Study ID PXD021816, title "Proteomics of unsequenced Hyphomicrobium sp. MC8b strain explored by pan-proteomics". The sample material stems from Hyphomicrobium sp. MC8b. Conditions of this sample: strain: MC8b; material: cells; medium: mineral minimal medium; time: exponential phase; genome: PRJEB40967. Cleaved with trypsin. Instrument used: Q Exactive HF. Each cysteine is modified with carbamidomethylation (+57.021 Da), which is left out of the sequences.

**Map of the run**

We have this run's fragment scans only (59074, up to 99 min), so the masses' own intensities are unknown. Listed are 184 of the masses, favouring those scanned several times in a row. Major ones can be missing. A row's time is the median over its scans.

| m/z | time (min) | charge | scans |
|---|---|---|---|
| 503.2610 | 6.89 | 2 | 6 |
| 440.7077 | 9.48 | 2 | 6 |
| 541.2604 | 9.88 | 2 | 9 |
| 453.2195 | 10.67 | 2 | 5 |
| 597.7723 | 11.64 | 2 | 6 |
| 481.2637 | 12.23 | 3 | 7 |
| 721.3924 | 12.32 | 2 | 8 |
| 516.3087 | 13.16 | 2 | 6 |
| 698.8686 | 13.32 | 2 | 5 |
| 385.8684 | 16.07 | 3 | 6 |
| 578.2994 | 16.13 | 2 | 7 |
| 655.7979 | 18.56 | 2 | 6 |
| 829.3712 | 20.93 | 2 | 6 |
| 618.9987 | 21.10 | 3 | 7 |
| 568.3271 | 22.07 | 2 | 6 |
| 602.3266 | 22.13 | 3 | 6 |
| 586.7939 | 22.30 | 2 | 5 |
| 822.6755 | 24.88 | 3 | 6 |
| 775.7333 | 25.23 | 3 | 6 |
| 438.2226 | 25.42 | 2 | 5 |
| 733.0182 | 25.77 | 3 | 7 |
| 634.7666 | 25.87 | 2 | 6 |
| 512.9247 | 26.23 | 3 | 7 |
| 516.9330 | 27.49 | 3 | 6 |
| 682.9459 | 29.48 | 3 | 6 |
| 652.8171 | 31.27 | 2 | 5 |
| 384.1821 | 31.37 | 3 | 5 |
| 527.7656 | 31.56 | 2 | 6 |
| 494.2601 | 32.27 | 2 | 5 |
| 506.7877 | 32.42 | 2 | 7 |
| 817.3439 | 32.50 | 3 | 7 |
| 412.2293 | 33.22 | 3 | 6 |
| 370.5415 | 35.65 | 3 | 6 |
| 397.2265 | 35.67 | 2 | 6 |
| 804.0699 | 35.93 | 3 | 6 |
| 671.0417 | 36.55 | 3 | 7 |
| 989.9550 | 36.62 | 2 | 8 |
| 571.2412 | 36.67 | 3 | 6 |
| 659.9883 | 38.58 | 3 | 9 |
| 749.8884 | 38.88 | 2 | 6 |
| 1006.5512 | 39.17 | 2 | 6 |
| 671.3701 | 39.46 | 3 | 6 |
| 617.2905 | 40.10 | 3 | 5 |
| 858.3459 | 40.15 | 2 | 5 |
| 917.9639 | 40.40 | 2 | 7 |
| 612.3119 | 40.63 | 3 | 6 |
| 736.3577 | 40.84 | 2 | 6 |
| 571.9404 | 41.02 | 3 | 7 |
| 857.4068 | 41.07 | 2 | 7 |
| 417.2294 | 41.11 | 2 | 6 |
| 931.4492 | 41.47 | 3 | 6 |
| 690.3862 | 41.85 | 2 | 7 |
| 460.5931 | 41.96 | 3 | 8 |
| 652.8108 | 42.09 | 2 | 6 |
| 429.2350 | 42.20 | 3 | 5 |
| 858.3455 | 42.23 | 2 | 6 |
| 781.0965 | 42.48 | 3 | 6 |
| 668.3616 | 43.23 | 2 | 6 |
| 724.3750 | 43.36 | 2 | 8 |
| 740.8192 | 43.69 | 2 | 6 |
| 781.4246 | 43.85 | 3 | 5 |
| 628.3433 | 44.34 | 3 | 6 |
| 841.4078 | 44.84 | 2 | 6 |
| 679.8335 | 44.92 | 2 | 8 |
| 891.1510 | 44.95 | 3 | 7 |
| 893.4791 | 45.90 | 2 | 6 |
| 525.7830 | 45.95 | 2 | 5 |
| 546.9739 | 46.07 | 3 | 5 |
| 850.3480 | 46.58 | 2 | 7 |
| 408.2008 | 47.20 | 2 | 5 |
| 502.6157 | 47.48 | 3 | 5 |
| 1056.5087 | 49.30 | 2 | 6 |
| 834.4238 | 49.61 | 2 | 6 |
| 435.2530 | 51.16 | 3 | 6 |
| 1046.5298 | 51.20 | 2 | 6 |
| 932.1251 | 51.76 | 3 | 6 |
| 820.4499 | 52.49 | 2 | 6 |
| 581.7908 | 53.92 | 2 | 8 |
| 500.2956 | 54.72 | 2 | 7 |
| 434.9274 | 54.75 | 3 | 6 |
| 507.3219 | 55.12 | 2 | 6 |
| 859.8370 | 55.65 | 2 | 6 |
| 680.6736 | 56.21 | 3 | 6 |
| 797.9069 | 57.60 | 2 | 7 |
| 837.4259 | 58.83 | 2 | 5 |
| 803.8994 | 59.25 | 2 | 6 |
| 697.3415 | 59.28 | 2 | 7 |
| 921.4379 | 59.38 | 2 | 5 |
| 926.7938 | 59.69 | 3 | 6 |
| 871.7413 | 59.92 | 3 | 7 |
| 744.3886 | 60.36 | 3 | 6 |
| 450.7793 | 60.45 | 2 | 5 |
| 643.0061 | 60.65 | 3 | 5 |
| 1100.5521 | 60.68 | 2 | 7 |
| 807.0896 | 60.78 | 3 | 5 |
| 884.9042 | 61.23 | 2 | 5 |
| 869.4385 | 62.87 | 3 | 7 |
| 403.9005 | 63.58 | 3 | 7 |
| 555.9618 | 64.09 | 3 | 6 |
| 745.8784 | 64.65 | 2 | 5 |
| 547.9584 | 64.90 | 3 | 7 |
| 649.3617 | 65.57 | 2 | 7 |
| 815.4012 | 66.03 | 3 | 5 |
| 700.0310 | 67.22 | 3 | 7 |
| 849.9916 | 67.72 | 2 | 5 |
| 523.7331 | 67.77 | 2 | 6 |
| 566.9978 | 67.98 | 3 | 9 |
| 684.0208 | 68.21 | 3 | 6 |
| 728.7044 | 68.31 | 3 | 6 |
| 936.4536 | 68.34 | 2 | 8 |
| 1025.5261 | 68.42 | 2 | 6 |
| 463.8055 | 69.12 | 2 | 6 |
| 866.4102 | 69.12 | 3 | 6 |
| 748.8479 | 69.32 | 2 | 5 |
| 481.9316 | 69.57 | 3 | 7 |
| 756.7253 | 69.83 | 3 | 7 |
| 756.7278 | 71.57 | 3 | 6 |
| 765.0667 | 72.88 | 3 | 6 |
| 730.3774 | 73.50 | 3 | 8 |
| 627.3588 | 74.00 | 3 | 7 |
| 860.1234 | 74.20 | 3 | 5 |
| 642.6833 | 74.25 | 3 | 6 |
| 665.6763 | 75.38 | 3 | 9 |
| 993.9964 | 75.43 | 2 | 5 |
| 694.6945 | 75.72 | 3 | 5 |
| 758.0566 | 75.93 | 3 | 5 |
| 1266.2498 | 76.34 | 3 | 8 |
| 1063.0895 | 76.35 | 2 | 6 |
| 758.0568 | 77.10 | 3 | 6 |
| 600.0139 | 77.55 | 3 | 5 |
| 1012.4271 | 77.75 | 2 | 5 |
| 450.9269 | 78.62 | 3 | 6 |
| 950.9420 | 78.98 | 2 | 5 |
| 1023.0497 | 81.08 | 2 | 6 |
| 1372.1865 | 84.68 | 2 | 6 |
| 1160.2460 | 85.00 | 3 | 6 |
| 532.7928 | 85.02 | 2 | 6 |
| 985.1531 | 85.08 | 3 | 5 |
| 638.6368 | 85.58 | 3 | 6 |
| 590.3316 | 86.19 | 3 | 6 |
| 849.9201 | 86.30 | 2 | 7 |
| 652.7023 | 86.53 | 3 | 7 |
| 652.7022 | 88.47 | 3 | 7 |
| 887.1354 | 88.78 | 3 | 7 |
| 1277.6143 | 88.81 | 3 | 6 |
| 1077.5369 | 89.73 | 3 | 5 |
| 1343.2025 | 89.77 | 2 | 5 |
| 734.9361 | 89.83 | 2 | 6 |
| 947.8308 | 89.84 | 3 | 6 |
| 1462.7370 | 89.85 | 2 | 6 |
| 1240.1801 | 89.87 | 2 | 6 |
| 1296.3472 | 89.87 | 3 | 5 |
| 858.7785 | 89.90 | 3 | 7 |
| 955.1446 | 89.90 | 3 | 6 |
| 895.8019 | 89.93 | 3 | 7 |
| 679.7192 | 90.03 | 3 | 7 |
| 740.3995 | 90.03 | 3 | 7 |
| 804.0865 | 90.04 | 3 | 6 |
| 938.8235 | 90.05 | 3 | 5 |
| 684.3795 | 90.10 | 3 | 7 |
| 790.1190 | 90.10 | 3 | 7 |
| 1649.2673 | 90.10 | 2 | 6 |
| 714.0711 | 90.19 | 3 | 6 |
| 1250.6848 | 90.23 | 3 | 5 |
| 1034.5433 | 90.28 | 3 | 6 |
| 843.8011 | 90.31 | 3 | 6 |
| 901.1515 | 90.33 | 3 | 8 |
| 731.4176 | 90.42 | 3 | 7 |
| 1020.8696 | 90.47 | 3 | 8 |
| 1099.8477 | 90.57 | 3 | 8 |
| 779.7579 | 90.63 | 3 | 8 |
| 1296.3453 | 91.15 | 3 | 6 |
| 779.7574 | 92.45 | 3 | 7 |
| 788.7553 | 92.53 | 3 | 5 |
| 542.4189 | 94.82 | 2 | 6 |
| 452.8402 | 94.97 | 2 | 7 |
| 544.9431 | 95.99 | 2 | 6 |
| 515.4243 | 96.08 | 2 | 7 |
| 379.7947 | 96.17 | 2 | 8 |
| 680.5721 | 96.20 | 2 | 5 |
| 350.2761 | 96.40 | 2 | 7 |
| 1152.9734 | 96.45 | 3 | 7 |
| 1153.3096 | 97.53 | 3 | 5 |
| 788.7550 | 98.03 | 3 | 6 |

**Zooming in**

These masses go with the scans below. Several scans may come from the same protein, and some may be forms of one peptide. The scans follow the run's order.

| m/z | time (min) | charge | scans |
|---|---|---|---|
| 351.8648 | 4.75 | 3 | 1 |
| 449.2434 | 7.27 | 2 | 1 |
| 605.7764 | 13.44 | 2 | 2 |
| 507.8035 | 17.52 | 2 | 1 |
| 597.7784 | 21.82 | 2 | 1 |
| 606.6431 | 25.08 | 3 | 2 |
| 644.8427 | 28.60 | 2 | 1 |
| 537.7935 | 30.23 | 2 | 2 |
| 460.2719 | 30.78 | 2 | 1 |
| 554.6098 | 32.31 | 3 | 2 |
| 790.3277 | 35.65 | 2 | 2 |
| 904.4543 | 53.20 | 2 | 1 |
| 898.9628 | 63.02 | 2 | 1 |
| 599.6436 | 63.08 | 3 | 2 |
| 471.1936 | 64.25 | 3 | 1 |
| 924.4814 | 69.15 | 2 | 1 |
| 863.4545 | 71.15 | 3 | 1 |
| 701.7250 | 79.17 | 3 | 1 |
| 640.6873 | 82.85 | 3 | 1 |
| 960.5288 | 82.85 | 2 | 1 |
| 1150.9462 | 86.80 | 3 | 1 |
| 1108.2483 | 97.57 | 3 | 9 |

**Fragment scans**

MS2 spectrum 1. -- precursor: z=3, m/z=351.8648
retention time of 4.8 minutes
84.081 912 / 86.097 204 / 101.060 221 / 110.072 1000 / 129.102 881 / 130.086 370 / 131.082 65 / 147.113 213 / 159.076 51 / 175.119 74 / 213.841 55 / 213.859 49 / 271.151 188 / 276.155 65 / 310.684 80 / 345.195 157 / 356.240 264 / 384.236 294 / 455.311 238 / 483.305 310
Marked peaks: [(84.08, "K-17 immonium"), (86.10, "L/I immonium"), (110.07, "H immonium"), (129.10, "y1-18"), (130.09, "y1-17"), (131.08, "SA-28 internal"), (147.11, "y1"), (159.08, "SA internal"), (271.15, "b2"), (276.16, "y2"), (310.68, "b5^2+"), (345.20, "b6-18^2+"), (356.24, "a3"), (384.24, "b3"), (455.31, "a4"), (483.31, "b4")]
Interpretation: RNLVHSAEK
How sure: probable, 95%

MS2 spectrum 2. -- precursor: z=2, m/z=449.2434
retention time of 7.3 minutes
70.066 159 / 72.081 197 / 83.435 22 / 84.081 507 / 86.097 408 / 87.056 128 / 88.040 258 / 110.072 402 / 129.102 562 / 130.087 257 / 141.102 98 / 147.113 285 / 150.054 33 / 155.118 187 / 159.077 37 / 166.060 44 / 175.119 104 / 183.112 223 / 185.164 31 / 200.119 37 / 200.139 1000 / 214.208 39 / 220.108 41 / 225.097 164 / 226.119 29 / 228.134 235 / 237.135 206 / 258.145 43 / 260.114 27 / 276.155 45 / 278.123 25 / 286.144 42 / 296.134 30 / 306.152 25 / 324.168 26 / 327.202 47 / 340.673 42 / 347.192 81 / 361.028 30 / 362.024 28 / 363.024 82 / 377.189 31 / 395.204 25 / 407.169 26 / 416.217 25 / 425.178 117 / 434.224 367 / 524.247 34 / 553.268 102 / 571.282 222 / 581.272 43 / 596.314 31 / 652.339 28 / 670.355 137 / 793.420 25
Against scan 1, the neutral mass is about 156.10 Da lighter. Recurring here: that scan's y1 and y2. Shifted by that mass: that scan's b3 to 228.13 (b2 here), b4 to 327.20 (b3 here).
Marked peaks: [(72.08, "V immonium"), (84.08, "K-17 immonium"), (86.10, "L/I immonium"), (87.06, "a1"), (110.07, "H immonium"), (129.10, "y1-18"), (130.09, "y1-17"), (147.11, "y1"), (159.08, "SA internal"), (200.14, "a2"), (225.10, "HS internal"), (228.13, "b2"), (237.14, "VH internal"), (258.15, "y2-18"), (276.16, "y2"), (278.12, "HSA-18 internal"), (286.14, "y5^2+"), (296.13, "HSA internal"), (324.17, "VHS internal"), (327.20, "b3"), (347.19, "y3"), (395.20, "VHSA internal"), (416.22, "y4-18"), (425.18, "HSAE internal"), (434.22, "y4"), (553.27, "y5-18"), (571.28, "y5"), (652.34, "y6-18"), (670.36, "y6")]
Interpretation: NLVHSAEK
How sure: secure, 99%

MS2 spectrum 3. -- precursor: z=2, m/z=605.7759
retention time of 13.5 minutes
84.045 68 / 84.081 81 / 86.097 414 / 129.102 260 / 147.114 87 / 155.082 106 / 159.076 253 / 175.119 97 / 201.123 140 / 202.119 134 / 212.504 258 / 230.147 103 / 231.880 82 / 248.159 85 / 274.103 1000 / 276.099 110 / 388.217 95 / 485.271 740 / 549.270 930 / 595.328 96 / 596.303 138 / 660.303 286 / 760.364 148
Marked peaks: [(84.05, "Q-17 immonium"), (84.08, "K-17 immonium"), (86.10, "L/I immonium"), (129.10, "y1-18"), (147.11, "y1"), (155.08, "PG internal"), (159.08, "b2"), (230.15, "y2-18"), (248.16, "y2"), (274.10, "b3"), (276.10, "M(+15.99)Q internal"), (388.22, "y4-64"), (485.27, "y5-64"), (549.27, "y5"), (660.30, "y6-17"), (760.36, "y7-64")]
Interpretation: TGDIM(+15.99)QPGM(+15.99)TK
How sure: secure, 98%

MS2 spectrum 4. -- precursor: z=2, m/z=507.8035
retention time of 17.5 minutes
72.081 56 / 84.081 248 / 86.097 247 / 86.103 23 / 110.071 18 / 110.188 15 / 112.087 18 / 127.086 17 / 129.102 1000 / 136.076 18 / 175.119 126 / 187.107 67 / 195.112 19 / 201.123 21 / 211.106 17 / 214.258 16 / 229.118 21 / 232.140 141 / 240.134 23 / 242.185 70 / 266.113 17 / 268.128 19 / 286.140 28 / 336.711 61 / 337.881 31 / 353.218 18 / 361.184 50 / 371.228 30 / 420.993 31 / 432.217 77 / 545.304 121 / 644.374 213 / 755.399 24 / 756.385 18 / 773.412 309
Marked peaks: [(72.08, "V immonium"), (84.08, "K-17 immonium"), (86.10, "L/I immonium"), (112.09, "R-17 immonium"), (175.12, "y1"), (201.12, "EV-28 internal"), (211.11, "EV-18 internal"), (229.12, "EV internal"), (232.14, "y2"), (242.19, "b2"), (353.22, "b3-18"), (361.18, "y3"), (371.23, "b3"), (432.22, "y4"), (545.30, "y5"), (644.37, "y6"), (755.40, "y7-18"), (756.39, "y7-17"), (773.41, "y7")]
Interpretation: LKEVIAEGR
How sure: secure, 99%

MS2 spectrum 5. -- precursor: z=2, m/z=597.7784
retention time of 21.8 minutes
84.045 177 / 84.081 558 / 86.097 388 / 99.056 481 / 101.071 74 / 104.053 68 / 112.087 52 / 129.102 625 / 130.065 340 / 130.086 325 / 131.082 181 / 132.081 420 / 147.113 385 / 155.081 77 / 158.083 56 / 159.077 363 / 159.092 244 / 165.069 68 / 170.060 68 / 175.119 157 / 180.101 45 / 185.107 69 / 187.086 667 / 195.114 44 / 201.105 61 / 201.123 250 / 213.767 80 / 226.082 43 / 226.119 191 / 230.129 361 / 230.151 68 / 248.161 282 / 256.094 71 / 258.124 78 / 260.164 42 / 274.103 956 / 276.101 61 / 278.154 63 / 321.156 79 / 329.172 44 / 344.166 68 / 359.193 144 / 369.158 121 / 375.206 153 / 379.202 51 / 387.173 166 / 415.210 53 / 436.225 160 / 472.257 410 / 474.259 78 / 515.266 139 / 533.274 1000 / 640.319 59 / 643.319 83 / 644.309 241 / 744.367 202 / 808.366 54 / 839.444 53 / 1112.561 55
Relative to scan 3, the neutral mass is about 15.99 Da lighter. Recurring here: scan 3's b2, b3, y1 and y2. Shifted by that mass: that scan's y5 to 533.27.
Marked peaks: [(84.05, "Q-17 immonium"), (84.08, "K-17 immonium"), (86.10, "L/I immonium"), (101.07, "Q immonium"), (104.05, "M immonium"), (129.10, "y1-18"), (130.09, "y1-17"), (131.08, "a2"), (147.11, "y1"), (155.08, "PG internal"), (159.08, "b2"), (226.12, "QP internal"), (230.15, "y2-18"), (248.16, "y2"), (256.09, "b3-18"), (274.10, "b3"), (276.10, "M(+15.99)Q internal"), (379.20, "y3"), (436.23, "y4"), (515.27, "y5-18"), (533.27, "y5"), (643.32, "y6-18"), (644.31, "y6-17"), (744.37, "y7-64"), (808.37, "y7")]
Interpretation: TGDIM(+15.99)QPGMTK
How sure: secure, 99%

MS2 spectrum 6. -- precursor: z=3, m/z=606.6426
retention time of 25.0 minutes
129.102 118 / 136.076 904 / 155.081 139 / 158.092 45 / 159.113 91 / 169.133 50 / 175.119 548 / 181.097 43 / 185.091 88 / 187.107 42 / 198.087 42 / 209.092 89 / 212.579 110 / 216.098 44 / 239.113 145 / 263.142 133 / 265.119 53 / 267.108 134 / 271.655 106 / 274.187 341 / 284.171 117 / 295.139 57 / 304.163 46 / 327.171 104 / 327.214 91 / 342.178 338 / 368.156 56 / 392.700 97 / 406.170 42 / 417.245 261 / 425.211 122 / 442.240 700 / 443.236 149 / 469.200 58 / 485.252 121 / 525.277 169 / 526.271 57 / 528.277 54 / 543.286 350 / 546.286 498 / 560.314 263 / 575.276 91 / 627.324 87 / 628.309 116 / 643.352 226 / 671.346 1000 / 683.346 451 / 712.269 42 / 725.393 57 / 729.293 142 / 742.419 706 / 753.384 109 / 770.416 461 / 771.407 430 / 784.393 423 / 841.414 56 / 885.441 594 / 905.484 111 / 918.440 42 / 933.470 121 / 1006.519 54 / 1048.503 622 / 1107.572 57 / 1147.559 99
Marked peaks: [(136.08, "Y immonium"), (158.09, "y1-17"), (175.12, "y1"), (239.11, "TH internal"), (263.14, "b5-18^2+"), (265.12, "YT internal"), (267.11, "HE internal"), (304.16, "y2"), (327.17, "b6-18^2+"), (327.21, "b3"), (342.18, "y5^2+"), (368.16, "THE internal"), (392.70, "y6^2+"), (417.25, "y3"), (425.21, "b4-17"), (442.24, "b4"), (469.20, "TTHE internal"), (525.28, "b5-18"), (528.28, "y4-18"), (543.29, "b5"), (546.29, "y4"), (628.31, "b11-17^2+"), (643.35, "a6"), (671.35, "b6"), (683.35, "y5"), (742.42, "a7"), (753.38, "b7-17"), (770.42, "b7"), (784.39, "y6"), (885.44, "y7"), (905.48, "a8"), (933.47, "b8"), (1048.50, "y8")]
Interpretation: RAVDTQVYTTHEIER
How sure: secure, 99%

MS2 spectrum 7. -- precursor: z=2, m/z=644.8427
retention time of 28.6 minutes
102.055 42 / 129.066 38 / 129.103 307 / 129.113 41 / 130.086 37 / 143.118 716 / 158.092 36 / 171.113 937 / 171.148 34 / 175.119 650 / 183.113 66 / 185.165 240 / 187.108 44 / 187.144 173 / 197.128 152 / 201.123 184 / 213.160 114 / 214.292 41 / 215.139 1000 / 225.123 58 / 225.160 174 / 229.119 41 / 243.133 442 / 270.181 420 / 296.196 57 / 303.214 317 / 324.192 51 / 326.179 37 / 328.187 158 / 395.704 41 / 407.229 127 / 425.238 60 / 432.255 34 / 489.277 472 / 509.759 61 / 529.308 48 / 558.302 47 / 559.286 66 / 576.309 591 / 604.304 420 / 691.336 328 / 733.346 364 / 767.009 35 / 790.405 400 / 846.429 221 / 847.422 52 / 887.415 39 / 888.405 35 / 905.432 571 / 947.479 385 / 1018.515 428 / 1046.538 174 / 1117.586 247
Marked peaks: [(102.06, "a1"), (129.11, "R immonium"), (158.09, "y1-17"), (175.12, "y1"), (215.14, "a2"), (225.12, "b2-18"), (243.13, "b2"), (303.21, "y2"), (324.19, "b3-18"), (425.24, "b4-18"), (432.26, "y3"), (489.28, "y4"), (604.30, "y5"), (733.35, "y6"), (846.43, "y7"), (947.48, "y8"), (1046.54, "y9")]
Interpretation: EIVTLEN(+0.98)GEKR
How sure: secure, 99%

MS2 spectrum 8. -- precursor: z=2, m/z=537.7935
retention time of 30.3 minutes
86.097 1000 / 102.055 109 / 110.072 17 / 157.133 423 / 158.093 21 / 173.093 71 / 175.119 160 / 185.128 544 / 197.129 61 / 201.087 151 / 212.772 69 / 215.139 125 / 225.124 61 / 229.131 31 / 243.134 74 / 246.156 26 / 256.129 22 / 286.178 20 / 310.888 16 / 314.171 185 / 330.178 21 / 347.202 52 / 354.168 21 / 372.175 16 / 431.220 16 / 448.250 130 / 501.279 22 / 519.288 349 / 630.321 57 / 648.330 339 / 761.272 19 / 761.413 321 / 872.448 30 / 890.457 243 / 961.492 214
Marked peaks: [(86.10, "L/I immonium"), (102.06, "E immonium"), (157.13, "a2"), (158.09, "y1-17"), (173.09, "AT internal"), (175.12, "y1"), (185.13, "b2"), (201.09, "AE internal"), (215.14, "EL-28 internal"), (225.12, "EL-18 internal"), (229.13, "y2-17"), (243.13, "EL internal"), (246.16, "y2"), (286.18, "a3"), (314.17, "b3"), (330.18, "y3-17"), (347.20, "y3"), (354.17, "ELE-18 internal"), (372.18, "ELE internal"), (431.22, "y4-17"), (448.25, "y4"), (501.28, "y5-18"), (519.29, "y5"), (630.32, "y6-18"), (648.33, "y6"), (761.41, "y7"), (872.45, "y8-18"), (890.46, "y8"), (961.49, "y9")]
Interpretation: IAELEATTAR
How sure: secure, 99%

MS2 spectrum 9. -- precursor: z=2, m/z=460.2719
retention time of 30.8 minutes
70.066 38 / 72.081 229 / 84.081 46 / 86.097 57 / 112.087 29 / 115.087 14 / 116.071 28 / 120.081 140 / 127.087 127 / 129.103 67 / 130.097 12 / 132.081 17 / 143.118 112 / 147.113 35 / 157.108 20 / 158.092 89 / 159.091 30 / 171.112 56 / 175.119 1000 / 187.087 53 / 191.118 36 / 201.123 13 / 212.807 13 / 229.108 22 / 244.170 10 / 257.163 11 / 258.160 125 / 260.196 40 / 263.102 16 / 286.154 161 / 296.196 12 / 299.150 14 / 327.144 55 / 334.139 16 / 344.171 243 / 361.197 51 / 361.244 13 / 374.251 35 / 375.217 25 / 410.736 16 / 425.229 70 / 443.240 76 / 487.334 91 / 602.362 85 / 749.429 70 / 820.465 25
Marked peaks: [(72.08, "V immonium"), (84.08, "K-17 immonium"), (86.10, "L/I immonium"), (112.09, "R-17 immonium"), (120.08, "F immonium"), (129.10, "y1-18"), (143.12, "a2"), (147.11, "y1"), (171.11, "b2"), (244.17, "y4^2+"), (334.14, "AFD internal"), (374.25, "y3"), (375.22, "y6^2+"), (410.74, "y7^2+"), (487.33, "y4"), (602.36, "y5"), (749.43, "y6"), (820.47, "y7")]
Interpretation: VAFDLARK
How sure: secure, 99%

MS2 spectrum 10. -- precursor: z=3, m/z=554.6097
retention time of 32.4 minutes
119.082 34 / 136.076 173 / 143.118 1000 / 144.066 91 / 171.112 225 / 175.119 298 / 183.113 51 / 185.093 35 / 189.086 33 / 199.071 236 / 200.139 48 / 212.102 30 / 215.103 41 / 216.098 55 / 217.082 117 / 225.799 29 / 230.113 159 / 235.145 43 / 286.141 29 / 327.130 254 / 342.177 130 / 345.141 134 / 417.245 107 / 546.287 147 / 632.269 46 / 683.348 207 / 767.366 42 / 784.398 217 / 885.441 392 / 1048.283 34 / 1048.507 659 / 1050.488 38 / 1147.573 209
Against scan 6, the neutral mass is about 156.10 Da lighter. Recurring here: scan 6's y1, y3, y4, y5, y5^2+, y6, y7 and y8. Moved by the same mass: that scan's b3 to 171.11 (b2 here), b4 to 286.14 (b3 here).
Marked peaks: [(136.08, "Y immonium"), (143.12, "a2"), (171.11, "b2"), (175.12, "y1"), (189.09, "DT-28 internal"), (199.07, "DT-18 internal"), (212.10, "TQ-18 internal"), (215.10, "VD internal"), (217.08, "DT internal"), (230.11, "TQ internal"), (286.14, "b3"), (327.13, "DTQ-18 internal"), (342.18, "y5^2+"), (345.14, "DTQ internal"), (417.25, "y3"), (546.29, "y4"), (683.35, "y5"), (767.37, "y6-17"), (784.40, "y6"), (885.44, "y7"), (1048.51, "y8"), (1147.57, "y9")]
Interpretation: AVDTQVYTTHEIER
How sure: secure, 99%

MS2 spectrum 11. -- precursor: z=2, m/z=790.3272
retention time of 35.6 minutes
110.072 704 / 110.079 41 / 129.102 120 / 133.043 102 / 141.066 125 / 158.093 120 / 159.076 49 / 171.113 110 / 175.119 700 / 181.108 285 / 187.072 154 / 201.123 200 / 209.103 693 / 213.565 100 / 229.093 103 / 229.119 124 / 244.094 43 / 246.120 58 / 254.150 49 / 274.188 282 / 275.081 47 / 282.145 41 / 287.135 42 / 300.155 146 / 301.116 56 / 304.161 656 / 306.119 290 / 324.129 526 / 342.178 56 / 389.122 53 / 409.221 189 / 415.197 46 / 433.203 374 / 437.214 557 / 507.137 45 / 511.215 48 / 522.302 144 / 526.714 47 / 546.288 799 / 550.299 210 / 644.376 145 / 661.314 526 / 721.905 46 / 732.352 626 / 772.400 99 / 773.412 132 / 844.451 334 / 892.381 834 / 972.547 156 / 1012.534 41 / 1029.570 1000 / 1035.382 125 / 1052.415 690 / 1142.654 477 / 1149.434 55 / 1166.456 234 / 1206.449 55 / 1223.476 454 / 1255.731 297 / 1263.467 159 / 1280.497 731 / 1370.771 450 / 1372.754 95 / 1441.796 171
Marked peaks: [(133.04, "C(cam) immonium"), (158.09, "y1-17"), (159.08, "a2"), (171.11, "LG internal"), (175.12, "y1"), (187.07, "b2"), (201.12, "DL-28 internal"), (229.09, "GGN internal"), (229.12, "DL internal"), (275.08, "NC internal"), (282.15, "b3-18"), (287.14, "y2-17"), (300.16, "b3"), (304.16, "y2"), (342.18, "LGGN internal"), (389.12, "GGNC internal"), (415.20, "y3-18"), (433.20, "y3"), (511.22, "b6-17"), (526.71, "y8^2+"), (546.29, "y4"), (661.31, "y5"), (732.35, "y6"), (892.38, "y7"), (1035.38, "y8-17"), (1052.42, "y8"), (1149.43, "y9-17"), (1166.46, "y9"), (1206.45, "y10-17"), (1223.48, "y10"), (1263.47, "y11-17"), (1280.50, "y11")]
Interpretation: ADLGGNCCADLEER
How sure: secure, 99%

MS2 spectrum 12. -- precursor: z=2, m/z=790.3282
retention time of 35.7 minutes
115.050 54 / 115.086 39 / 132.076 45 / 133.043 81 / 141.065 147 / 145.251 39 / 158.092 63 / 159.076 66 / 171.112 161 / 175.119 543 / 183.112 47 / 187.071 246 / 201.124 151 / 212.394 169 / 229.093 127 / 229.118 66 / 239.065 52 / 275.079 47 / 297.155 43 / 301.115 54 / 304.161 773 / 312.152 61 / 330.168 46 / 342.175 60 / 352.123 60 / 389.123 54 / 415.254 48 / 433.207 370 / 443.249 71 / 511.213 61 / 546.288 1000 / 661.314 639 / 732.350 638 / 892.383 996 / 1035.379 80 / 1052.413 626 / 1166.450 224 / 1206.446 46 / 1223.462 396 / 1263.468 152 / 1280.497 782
Same precursor as scan 11 and at about the same time. The peaks in common include scan 11's y3, y4, y5, y6, y7, y8, y9 and y11.
Marked peaks: [(115.05, "GG internal"), (133.04, "C(cam) immonium"), (158.09, "y1-17"), (159.08, "a2"), (171.11, "LG internal"), (175.12, "y1"), (187.07, "b2"), (201.12, "DL-28 internal"), (229.09, "GGN internal"), (229.12, "DL internal"), (275.08, "NC internal"), (304.16, "y2"), (342.18, "LGGN internal"), (389.12, "GGNC internal"), (433.21, "y3"), (511.21, "b6-17"), (546.29, "y4"), (661.31, "y5"), (732.35, "y6"), (892.38, "y7"), (1035.38, "y8-17"), (1052.41, "y8"), (1166.45, "y9"), (1206.45, "y10-17"), (1263.47, "y11-17"), (1280.50, "y11")]
Interpretation: ADLGGNCCADLEER
How sure: secure, 99%

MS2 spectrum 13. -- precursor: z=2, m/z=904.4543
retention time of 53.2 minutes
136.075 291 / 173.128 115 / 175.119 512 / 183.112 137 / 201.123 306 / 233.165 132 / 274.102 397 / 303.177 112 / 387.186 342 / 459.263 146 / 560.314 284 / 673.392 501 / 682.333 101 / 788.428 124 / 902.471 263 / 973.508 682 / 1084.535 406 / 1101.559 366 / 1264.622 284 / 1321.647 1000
Marked peaks: none made
Interpretation: no confident match

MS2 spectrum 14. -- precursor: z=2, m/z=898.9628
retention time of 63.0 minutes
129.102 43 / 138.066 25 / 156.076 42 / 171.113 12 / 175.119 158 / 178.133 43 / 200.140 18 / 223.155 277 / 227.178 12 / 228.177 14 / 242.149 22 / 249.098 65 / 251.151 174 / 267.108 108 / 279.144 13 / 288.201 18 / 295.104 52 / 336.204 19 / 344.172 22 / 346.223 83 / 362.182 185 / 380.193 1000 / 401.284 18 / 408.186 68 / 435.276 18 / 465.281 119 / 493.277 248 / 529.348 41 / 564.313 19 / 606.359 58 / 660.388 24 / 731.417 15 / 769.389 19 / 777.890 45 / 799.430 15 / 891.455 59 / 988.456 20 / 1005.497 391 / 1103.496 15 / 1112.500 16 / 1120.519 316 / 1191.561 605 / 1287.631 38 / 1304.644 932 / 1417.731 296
Marked peaks: [(175.12, "y1"), (223.16, "HI-28 internal"), (242.15, "QL internal"), (249.10, "EH-18 internal"), (251.15, "HI internal"), (267.11, "EH internal"), (288.20, "y2"), (362.18, "b3-18"), (380.19, "b3"), (401.28, "y3"), (465.28, "a4"), (493.28, "b4"), (529.35, "y4"), (606.36, "b5"), (660.39, "y5"), (731.42, "y6"), (769.39, "y13-17^2+"), (777.89, "y13^2+"), (891.46, "y7"), (988.46, "y8-17"), (1005.50, "y8"), (1103.50, "y9-17"), (1120.52, "y9"), (1191.56, "y10"), (1287.63, "y11-17"), (1304.64, "y11"), (1417.73, "y12")]
Interpretation: LEHILADNCAMQLIR
How sure: secure, 99%

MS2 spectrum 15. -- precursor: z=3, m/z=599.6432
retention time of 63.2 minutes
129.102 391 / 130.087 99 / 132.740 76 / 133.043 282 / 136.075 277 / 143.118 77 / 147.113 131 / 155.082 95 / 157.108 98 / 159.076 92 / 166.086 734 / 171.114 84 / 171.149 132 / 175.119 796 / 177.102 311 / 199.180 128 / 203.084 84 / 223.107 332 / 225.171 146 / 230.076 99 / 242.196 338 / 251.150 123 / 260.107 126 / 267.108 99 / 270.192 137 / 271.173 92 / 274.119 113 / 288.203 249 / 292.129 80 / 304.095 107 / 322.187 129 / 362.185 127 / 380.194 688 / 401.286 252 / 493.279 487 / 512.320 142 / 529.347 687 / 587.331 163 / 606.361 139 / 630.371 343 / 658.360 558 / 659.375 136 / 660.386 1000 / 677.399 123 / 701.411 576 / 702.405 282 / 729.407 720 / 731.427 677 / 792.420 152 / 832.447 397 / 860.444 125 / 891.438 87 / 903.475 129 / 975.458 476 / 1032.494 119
The same neutral mass as scan 14, in a different charge state and at about the same time. Recurring here: that scan's b4, b5, y1, y2, y3, y4, y5 and y6.
Marked peaks: [(133.04, "C(cam) immonium"), (157.11, "y1-18"), (175.12, "y1"), (203.08, "AM internal"), (230.08, "DN internal"), (251.15, "HI internal"), (260.11, "MQ internal"), (267.11, "EH internal"), (270.19, "y2-18"), (271.17, "y2-17"), (288.20, "y2"), (322.19, "y5-17^2+"), (362.19, "b3-18"), (380.19, "b3"), (401.29, "y3"), (493.28, "b4"), (512.32, "y4-17"), (529.35, "y4"), (606.36, "b5"), (660.39, "y5"), (677.40, "b6"), (731.43, "y6"), (792.42, "b7")]
Interpretation: LEHILADNCAMQLIR
How sure: secure, 99%

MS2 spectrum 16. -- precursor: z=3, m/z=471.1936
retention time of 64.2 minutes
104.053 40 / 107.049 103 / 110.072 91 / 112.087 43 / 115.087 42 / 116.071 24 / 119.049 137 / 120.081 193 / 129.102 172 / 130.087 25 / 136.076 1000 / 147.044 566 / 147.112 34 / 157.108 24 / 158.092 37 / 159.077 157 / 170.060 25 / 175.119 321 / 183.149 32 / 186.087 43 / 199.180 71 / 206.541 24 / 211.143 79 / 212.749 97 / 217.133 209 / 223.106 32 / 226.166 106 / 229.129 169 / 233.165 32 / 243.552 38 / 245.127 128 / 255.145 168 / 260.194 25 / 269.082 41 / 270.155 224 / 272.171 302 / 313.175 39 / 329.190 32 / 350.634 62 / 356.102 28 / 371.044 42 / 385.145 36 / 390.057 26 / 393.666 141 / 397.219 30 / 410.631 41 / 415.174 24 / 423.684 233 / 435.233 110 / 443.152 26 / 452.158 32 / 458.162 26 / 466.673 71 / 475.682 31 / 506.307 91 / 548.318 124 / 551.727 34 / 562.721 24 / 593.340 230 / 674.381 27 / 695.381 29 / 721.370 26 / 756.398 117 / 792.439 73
Marked peaks: none made
Interpretation: unknown

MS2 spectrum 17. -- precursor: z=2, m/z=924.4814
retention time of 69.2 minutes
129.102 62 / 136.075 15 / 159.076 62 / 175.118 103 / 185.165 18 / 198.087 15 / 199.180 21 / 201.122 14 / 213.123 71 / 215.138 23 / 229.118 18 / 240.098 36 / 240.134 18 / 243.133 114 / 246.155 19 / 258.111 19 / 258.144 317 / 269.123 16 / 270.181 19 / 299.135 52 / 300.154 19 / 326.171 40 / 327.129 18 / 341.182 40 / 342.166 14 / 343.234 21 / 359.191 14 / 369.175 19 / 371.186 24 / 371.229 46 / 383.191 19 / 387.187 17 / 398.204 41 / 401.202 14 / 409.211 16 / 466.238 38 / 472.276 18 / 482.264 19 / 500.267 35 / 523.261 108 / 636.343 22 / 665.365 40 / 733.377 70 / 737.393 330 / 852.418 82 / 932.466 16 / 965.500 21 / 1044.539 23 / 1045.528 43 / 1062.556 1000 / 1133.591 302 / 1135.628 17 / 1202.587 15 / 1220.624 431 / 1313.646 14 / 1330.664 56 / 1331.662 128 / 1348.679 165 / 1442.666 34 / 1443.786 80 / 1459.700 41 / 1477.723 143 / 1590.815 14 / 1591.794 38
Marked peaks: [(136.08, "Y immonium"), (159.08, "b2"), (175.12, "y1"), (201.12, "LD-28 internal"), (215.14, "TI internal"), (229.12, "LD internal"), (240.13, "b3-18"), (243.13, "LE internal"), (246.16, "y2"), (258.14, "b3"), (270.18, "GVL internal"), (326.17, "PLD internal"), (343.23, "a4"), (371.23, "b4"), (387.19, "DTIG internal"), (466.24, "y4"), (472.28, "a5"), (482.26, "b5-18"), (500.27, "b5"), (523.26, "y5"), (636.34, "y6"), (737.39, "y7"), (852.42, "y8"), (965.50, "y9"), (1044.54, "y10-18"), (1045.53, "y10-17"), (1062.56, "y10"), (1133.59, "y11"), (1220.62, "y12"), (1330.66, "y13-18"), (1331.66, "y13-17"), (1348.68, "y13"), (1459.70, "y14-18"), (1477.72, "y14"), (1590.82, "y15")]
Interpretation: TGVLEQSAPLDTIGGYAR
How sure: secure, 99%

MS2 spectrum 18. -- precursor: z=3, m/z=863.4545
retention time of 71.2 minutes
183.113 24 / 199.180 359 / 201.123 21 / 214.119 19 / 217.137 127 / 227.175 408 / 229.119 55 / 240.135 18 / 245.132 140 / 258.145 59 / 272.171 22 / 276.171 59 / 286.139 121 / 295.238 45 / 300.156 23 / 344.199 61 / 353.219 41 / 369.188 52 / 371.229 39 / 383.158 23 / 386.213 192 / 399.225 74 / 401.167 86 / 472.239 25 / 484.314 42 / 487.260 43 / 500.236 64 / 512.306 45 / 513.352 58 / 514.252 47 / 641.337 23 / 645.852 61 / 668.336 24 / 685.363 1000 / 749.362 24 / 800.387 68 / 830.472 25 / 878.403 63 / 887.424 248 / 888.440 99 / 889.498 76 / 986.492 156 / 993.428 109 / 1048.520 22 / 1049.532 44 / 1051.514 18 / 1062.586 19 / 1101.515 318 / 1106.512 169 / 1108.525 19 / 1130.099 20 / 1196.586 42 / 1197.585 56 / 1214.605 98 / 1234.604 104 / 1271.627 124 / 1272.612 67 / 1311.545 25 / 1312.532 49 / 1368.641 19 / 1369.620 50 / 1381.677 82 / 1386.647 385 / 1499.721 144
Marked peaks: none made
Interpretation: none found

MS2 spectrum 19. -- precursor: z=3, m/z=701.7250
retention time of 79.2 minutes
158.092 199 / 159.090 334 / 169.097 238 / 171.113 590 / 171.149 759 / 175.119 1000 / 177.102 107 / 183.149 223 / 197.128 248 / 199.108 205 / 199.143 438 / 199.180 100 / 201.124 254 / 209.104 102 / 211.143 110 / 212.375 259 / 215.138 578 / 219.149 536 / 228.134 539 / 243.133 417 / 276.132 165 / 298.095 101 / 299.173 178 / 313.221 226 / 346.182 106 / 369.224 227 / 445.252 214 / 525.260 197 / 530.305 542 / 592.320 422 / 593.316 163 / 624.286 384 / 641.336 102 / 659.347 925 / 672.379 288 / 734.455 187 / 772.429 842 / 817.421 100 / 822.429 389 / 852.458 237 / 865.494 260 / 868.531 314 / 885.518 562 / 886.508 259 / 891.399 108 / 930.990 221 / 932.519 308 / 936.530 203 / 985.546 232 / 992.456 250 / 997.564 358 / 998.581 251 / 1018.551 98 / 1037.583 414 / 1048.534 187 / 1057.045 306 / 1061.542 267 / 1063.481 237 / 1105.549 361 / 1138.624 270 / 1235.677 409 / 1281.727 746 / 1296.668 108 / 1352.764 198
Marked peaks: [(158.09, "y1-17"), (159.09, "W immonium"), (171.15, "a2"), (175.12, "y1"), (199.14, "b2"), (530.31, "y5"), (641.34, "y6-18"), (659.35, "y6"), (772.43, "y7"), (822.43, "b8"), (885.52, "y8"), (998.58, "y9"), (1105.55, "b10"), (1281.73, "y11"), (1352.76, "y12")]
Interpretation: VVAAICHAPWLLIEANAVR
How sure: secure, 99%

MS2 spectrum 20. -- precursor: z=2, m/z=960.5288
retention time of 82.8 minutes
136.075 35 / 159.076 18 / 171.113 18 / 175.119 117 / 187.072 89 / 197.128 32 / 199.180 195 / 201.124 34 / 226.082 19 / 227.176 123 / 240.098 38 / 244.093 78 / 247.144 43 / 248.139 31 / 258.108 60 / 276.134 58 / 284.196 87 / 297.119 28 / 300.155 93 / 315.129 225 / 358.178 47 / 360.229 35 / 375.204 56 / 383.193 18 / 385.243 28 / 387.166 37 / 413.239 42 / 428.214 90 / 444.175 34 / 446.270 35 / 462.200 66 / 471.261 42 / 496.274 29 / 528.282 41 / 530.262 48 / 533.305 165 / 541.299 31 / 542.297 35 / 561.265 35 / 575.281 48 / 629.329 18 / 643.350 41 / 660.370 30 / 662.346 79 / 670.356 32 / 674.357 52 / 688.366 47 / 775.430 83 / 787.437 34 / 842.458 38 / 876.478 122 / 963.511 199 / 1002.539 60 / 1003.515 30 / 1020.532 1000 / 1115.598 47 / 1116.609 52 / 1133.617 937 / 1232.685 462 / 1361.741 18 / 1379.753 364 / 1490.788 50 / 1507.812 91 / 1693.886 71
Marked peaks: [(159.08, "SA internal"), (171.11, "LG internal"), (175.12, "y1"), (187.07, "GE internal"), (199.18, "a2"), (201.12, "LS internal"), (227.18, "b2"), (240.10, "EQ-18 internal"), (247.14, "FV internal"), (248.14, "QF-28 internal"), (258.11, "EQ internal"), (276.13, "QF internal"), (284.20, "b3"), (297.12, "GEQ-18 internal"), (300.16, "LGE internal"), (315.13, "GEQ internal"), (360.23, "FVL internal"), (375.20, "QFV internal"), (385.24, "a4"), (413.24, "b4"), (428.21, "LGEQ internal"), (446.27, "y4"), (462.20, "GEQF internal"), (533.31, "y5"), (541.30, "b5"), (660.37, "a6"), (662.35, "y6"), (670.36, "b6-18"), (688.37, "b6"), (775.43, "y7"), (787.44, "b7"), (876.48, "y8"), (963.51, "y9"), (1003.52, "y10-17"), (1020.53, "y10"), (1115.60, "y11-18"), (1116.61, "y11-18 isotope"), (1133.62, "y11"), (1232.69, "y12"), (1361.74, "y13-18"), (1379.75, "y13"), (1490.79, "y14-17"), (1507.81, "y14"), (1693.89, "y16")]
Interpretation: LLGEQFVLGSTIESALSR
How sure: secure, 99%

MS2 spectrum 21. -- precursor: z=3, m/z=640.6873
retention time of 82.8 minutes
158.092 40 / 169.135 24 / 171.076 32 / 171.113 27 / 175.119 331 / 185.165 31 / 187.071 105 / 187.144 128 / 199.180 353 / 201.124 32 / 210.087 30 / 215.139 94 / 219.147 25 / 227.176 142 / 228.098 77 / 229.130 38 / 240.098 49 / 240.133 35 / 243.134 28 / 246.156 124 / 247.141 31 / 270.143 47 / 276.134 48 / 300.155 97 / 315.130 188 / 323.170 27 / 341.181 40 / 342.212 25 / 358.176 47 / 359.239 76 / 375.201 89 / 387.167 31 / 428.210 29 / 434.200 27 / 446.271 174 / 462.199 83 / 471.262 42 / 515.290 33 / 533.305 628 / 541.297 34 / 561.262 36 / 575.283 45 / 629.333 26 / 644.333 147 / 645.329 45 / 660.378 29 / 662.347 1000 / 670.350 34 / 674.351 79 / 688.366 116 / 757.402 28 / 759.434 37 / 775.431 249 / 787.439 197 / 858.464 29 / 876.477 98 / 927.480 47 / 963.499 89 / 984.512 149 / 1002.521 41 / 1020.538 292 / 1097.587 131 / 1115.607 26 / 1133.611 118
Same neutral mass as scan 20, at another charge and at about the same time. Shared peaks include scan 20's y4, y5, y6, y7, y8, y9, y10 and y11.
Marked peaks: [(158.09, "y1-17"), (171.11, "LG internal"), (175.12, "y1"), (187.07, "GE internal"), (187.14, "TI-28 internal"), (199.18, "a2"), (201.12, "LS internal"), (215.14, "TI internal"), (227.18, "b2"), (243.13, "IE internal"), (276.13, "QF internal"), (300.16, "LGE internal"), (315.13, "GEQ internal"), (375.20, "QFV internal"), (446.27, "y4"), (462.20, "GEQF internal"), (515.29, "y5-18"), (533.31, "y5"), (541.30, "b5"), (644.33, "y6-18"), (662.35, "y6"), (670.35, "b6-18"), (688.37, "b6"), (775.43, "y7"), (787.44, "b7"), (858.46, "y8-18"), (876.48, "y8"), (963.50, "y9"), (1002.52, "y10-18"), (1020.54, "y10"), (1115.61, "y11-18"), (1133.61, "y11")]
Interpretation: LLGEQFVLGSTIESALSR
How sure: secure, 99%

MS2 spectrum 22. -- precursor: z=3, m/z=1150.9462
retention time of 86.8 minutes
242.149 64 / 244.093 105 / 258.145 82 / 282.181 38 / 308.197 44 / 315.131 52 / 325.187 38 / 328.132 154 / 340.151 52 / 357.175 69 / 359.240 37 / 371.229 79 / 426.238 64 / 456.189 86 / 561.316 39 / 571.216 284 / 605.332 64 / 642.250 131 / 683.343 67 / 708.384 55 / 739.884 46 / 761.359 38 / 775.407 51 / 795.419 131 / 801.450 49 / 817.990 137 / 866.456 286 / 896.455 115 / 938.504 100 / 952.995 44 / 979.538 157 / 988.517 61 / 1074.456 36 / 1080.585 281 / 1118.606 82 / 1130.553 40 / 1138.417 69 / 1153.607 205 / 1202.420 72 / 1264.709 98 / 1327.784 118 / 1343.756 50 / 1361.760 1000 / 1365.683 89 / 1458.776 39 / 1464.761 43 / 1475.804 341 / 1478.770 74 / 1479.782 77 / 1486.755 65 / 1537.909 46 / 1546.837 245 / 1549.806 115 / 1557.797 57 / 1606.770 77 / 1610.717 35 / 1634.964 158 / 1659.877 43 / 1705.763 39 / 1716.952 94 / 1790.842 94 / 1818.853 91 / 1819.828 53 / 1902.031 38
Marked peaks: [(242.15, "IAG internal"), (282.18, "PIA internal"), (325.19, "NPI internal"), (357.18, "DIAG internal"), (561.32, "y5"), (605.33, "b5"), (683.34, "b13^2+"), (708.38, "y6"), (739.88, "b14^2+"), (775.41, "b15^2+"), (795.42, "y7"), (801.45, "b7"), (866.46, "y8"), (896.46, "b18^2+"), (938.50, "b8"), (953.00, "b19^2+"), (979.54, "y9"), (988.52, "b20^2+"), (1080.59, "y10"), (1153.61, "b11"), (1264.71, "y12"), (1343.76, "y13-18"), (1361.76, "y13"), (1365.68, "b13"), (1458.78, "y14-17"), (1475.80, "y14"), (1478.77, "b14"), (1479.78, "b14 isotope"), (1546.84, "y15"), (1549.81, "b15"), (1716.95, "y17"), (1902.03, "y19")]
Interpretation: KALYEPVHGSAPDIAGQGLANPIATIASFGMALR(+14.02)
How sure: uncertain, 60%
Next best: other (uncertain, 40%)

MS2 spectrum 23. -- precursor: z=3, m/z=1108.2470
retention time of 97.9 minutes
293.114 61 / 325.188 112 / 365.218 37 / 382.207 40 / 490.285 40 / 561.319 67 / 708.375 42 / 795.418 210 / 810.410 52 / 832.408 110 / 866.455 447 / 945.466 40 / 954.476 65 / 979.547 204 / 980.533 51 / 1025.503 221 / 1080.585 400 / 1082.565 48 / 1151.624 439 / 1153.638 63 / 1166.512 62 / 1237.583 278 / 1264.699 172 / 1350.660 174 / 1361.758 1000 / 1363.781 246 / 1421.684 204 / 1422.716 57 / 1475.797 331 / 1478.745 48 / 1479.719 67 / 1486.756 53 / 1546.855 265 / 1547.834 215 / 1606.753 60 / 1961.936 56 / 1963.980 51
Marked peaks: [(293.11, "YE internal"), (325.19, "NPI internal"), (561.32, "y5"), (708.38, "y6"), (795.42, "y7"), (810.41, "b7"), (832.41, "b17^2+"), (866.46, "y8"), (954.48, "b9"), (979.55, "y9"), (1025.50, "b10"), (1080.59, "y10"), (1151.62, "y11"), (1237.58, "b12"), (1264.70, "y12"), (1350.66, "b13"), (1361.76, "y13"), (1421.68, "b14"), (1475.80, "y14"), (1478.75, "b15"), (1546.86, "y15"), (1961.94, "b20")]
Interpretation: ALYEPVHGSAPDIAGQGLANPIATIASFGMALR(+14.02)
How sure: favoured, 80%
Next best: other (outside chance, 20%)

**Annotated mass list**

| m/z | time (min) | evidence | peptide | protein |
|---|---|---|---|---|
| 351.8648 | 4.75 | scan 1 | RNLVHSAEK | leuB |
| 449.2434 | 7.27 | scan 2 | NLVHSAEK | leuB |
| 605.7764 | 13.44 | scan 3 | TGDIM(+15.99)QPGM(+15.99)TK | leuB |
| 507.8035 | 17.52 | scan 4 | LKEVIAEGR | Amidase (N0AZD3) |
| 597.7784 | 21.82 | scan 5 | TGDIM(+15.99)QPGMTK | leuB |
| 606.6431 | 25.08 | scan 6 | RAVDTQVYTTHEIER | leuB |
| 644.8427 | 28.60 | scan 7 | EIVTLEN(+0.98)GEKR | leuB |
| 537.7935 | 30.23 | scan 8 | IAELEATTAR | Porin domain-containing protein (N0BC62) |
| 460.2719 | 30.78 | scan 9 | VAFDLARK | leuB |
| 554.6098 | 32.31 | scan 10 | AVDTQVYTTHEIER | leuB |
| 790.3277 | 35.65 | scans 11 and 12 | ADLGGNCCADLEER | Porin domain-containing protein (N0BC62) |
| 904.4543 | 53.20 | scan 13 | unassigned | - |
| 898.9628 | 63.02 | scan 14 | LEHILADNCAMQLIR | leuB |
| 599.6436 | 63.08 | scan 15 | LEHILADNCAMQLIR | leuB |
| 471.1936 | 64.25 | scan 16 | unassigned | - |
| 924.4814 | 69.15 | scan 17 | TGVLEQSAPLDTIGGYAR | Amidase (N0AZD3) |
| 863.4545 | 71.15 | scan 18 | unassigned | - |
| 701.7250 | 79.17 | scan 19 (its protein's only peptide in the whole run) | VVAAICHAPWLLIEANAVR | Protease I (A0A1I7MZ69) (rests on one peptide) |
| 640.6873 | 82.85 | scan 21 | LLGEQFVLGSTIESALSR | - |
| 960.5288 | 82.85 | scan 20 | LLGEQFVLGSTIESALSR | - |
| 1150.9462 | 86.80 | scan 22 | KALYEPVHGSAPDIAGQGLANPIATIASFGMALR(+14.02) (uncertain) | leuB, if the peptide is right |
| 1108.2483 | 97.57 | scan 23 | ALYEPVHGSAPDIAGQGLANPIATIASFGMALR(+14.02) (uncertain) | leuB, if the peptide is right |

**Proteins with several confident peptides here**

- Scans 1, 2, 3, 5, 6, 7, 9, 10, 14 and 15: 8 peptides of 3-isopropylmalate dehydrogenase (leuB, N0B7P7, Hyphomicrobium denitrificans). These scans cover residues 149-173, 177-184, 186-194, 221-235 and 342-352 of its 371 residues. Scans 22 and 23 may belong here too.
- Scans 4 and 17: 2 peptides of Amidase (HYPDE_23968, N0AZD3, Hyphomicrobium denitrificans). These scans cover residues 198-215 and 334-342 of its 447 residues.
- Scans 8, 11 and 12: 2 peptides of Porin domain-containing protein (HYPDE_30228, N0BC62, Hyphomicrobium denitrificans). These scans cover residues 17-40 of its 427 residues.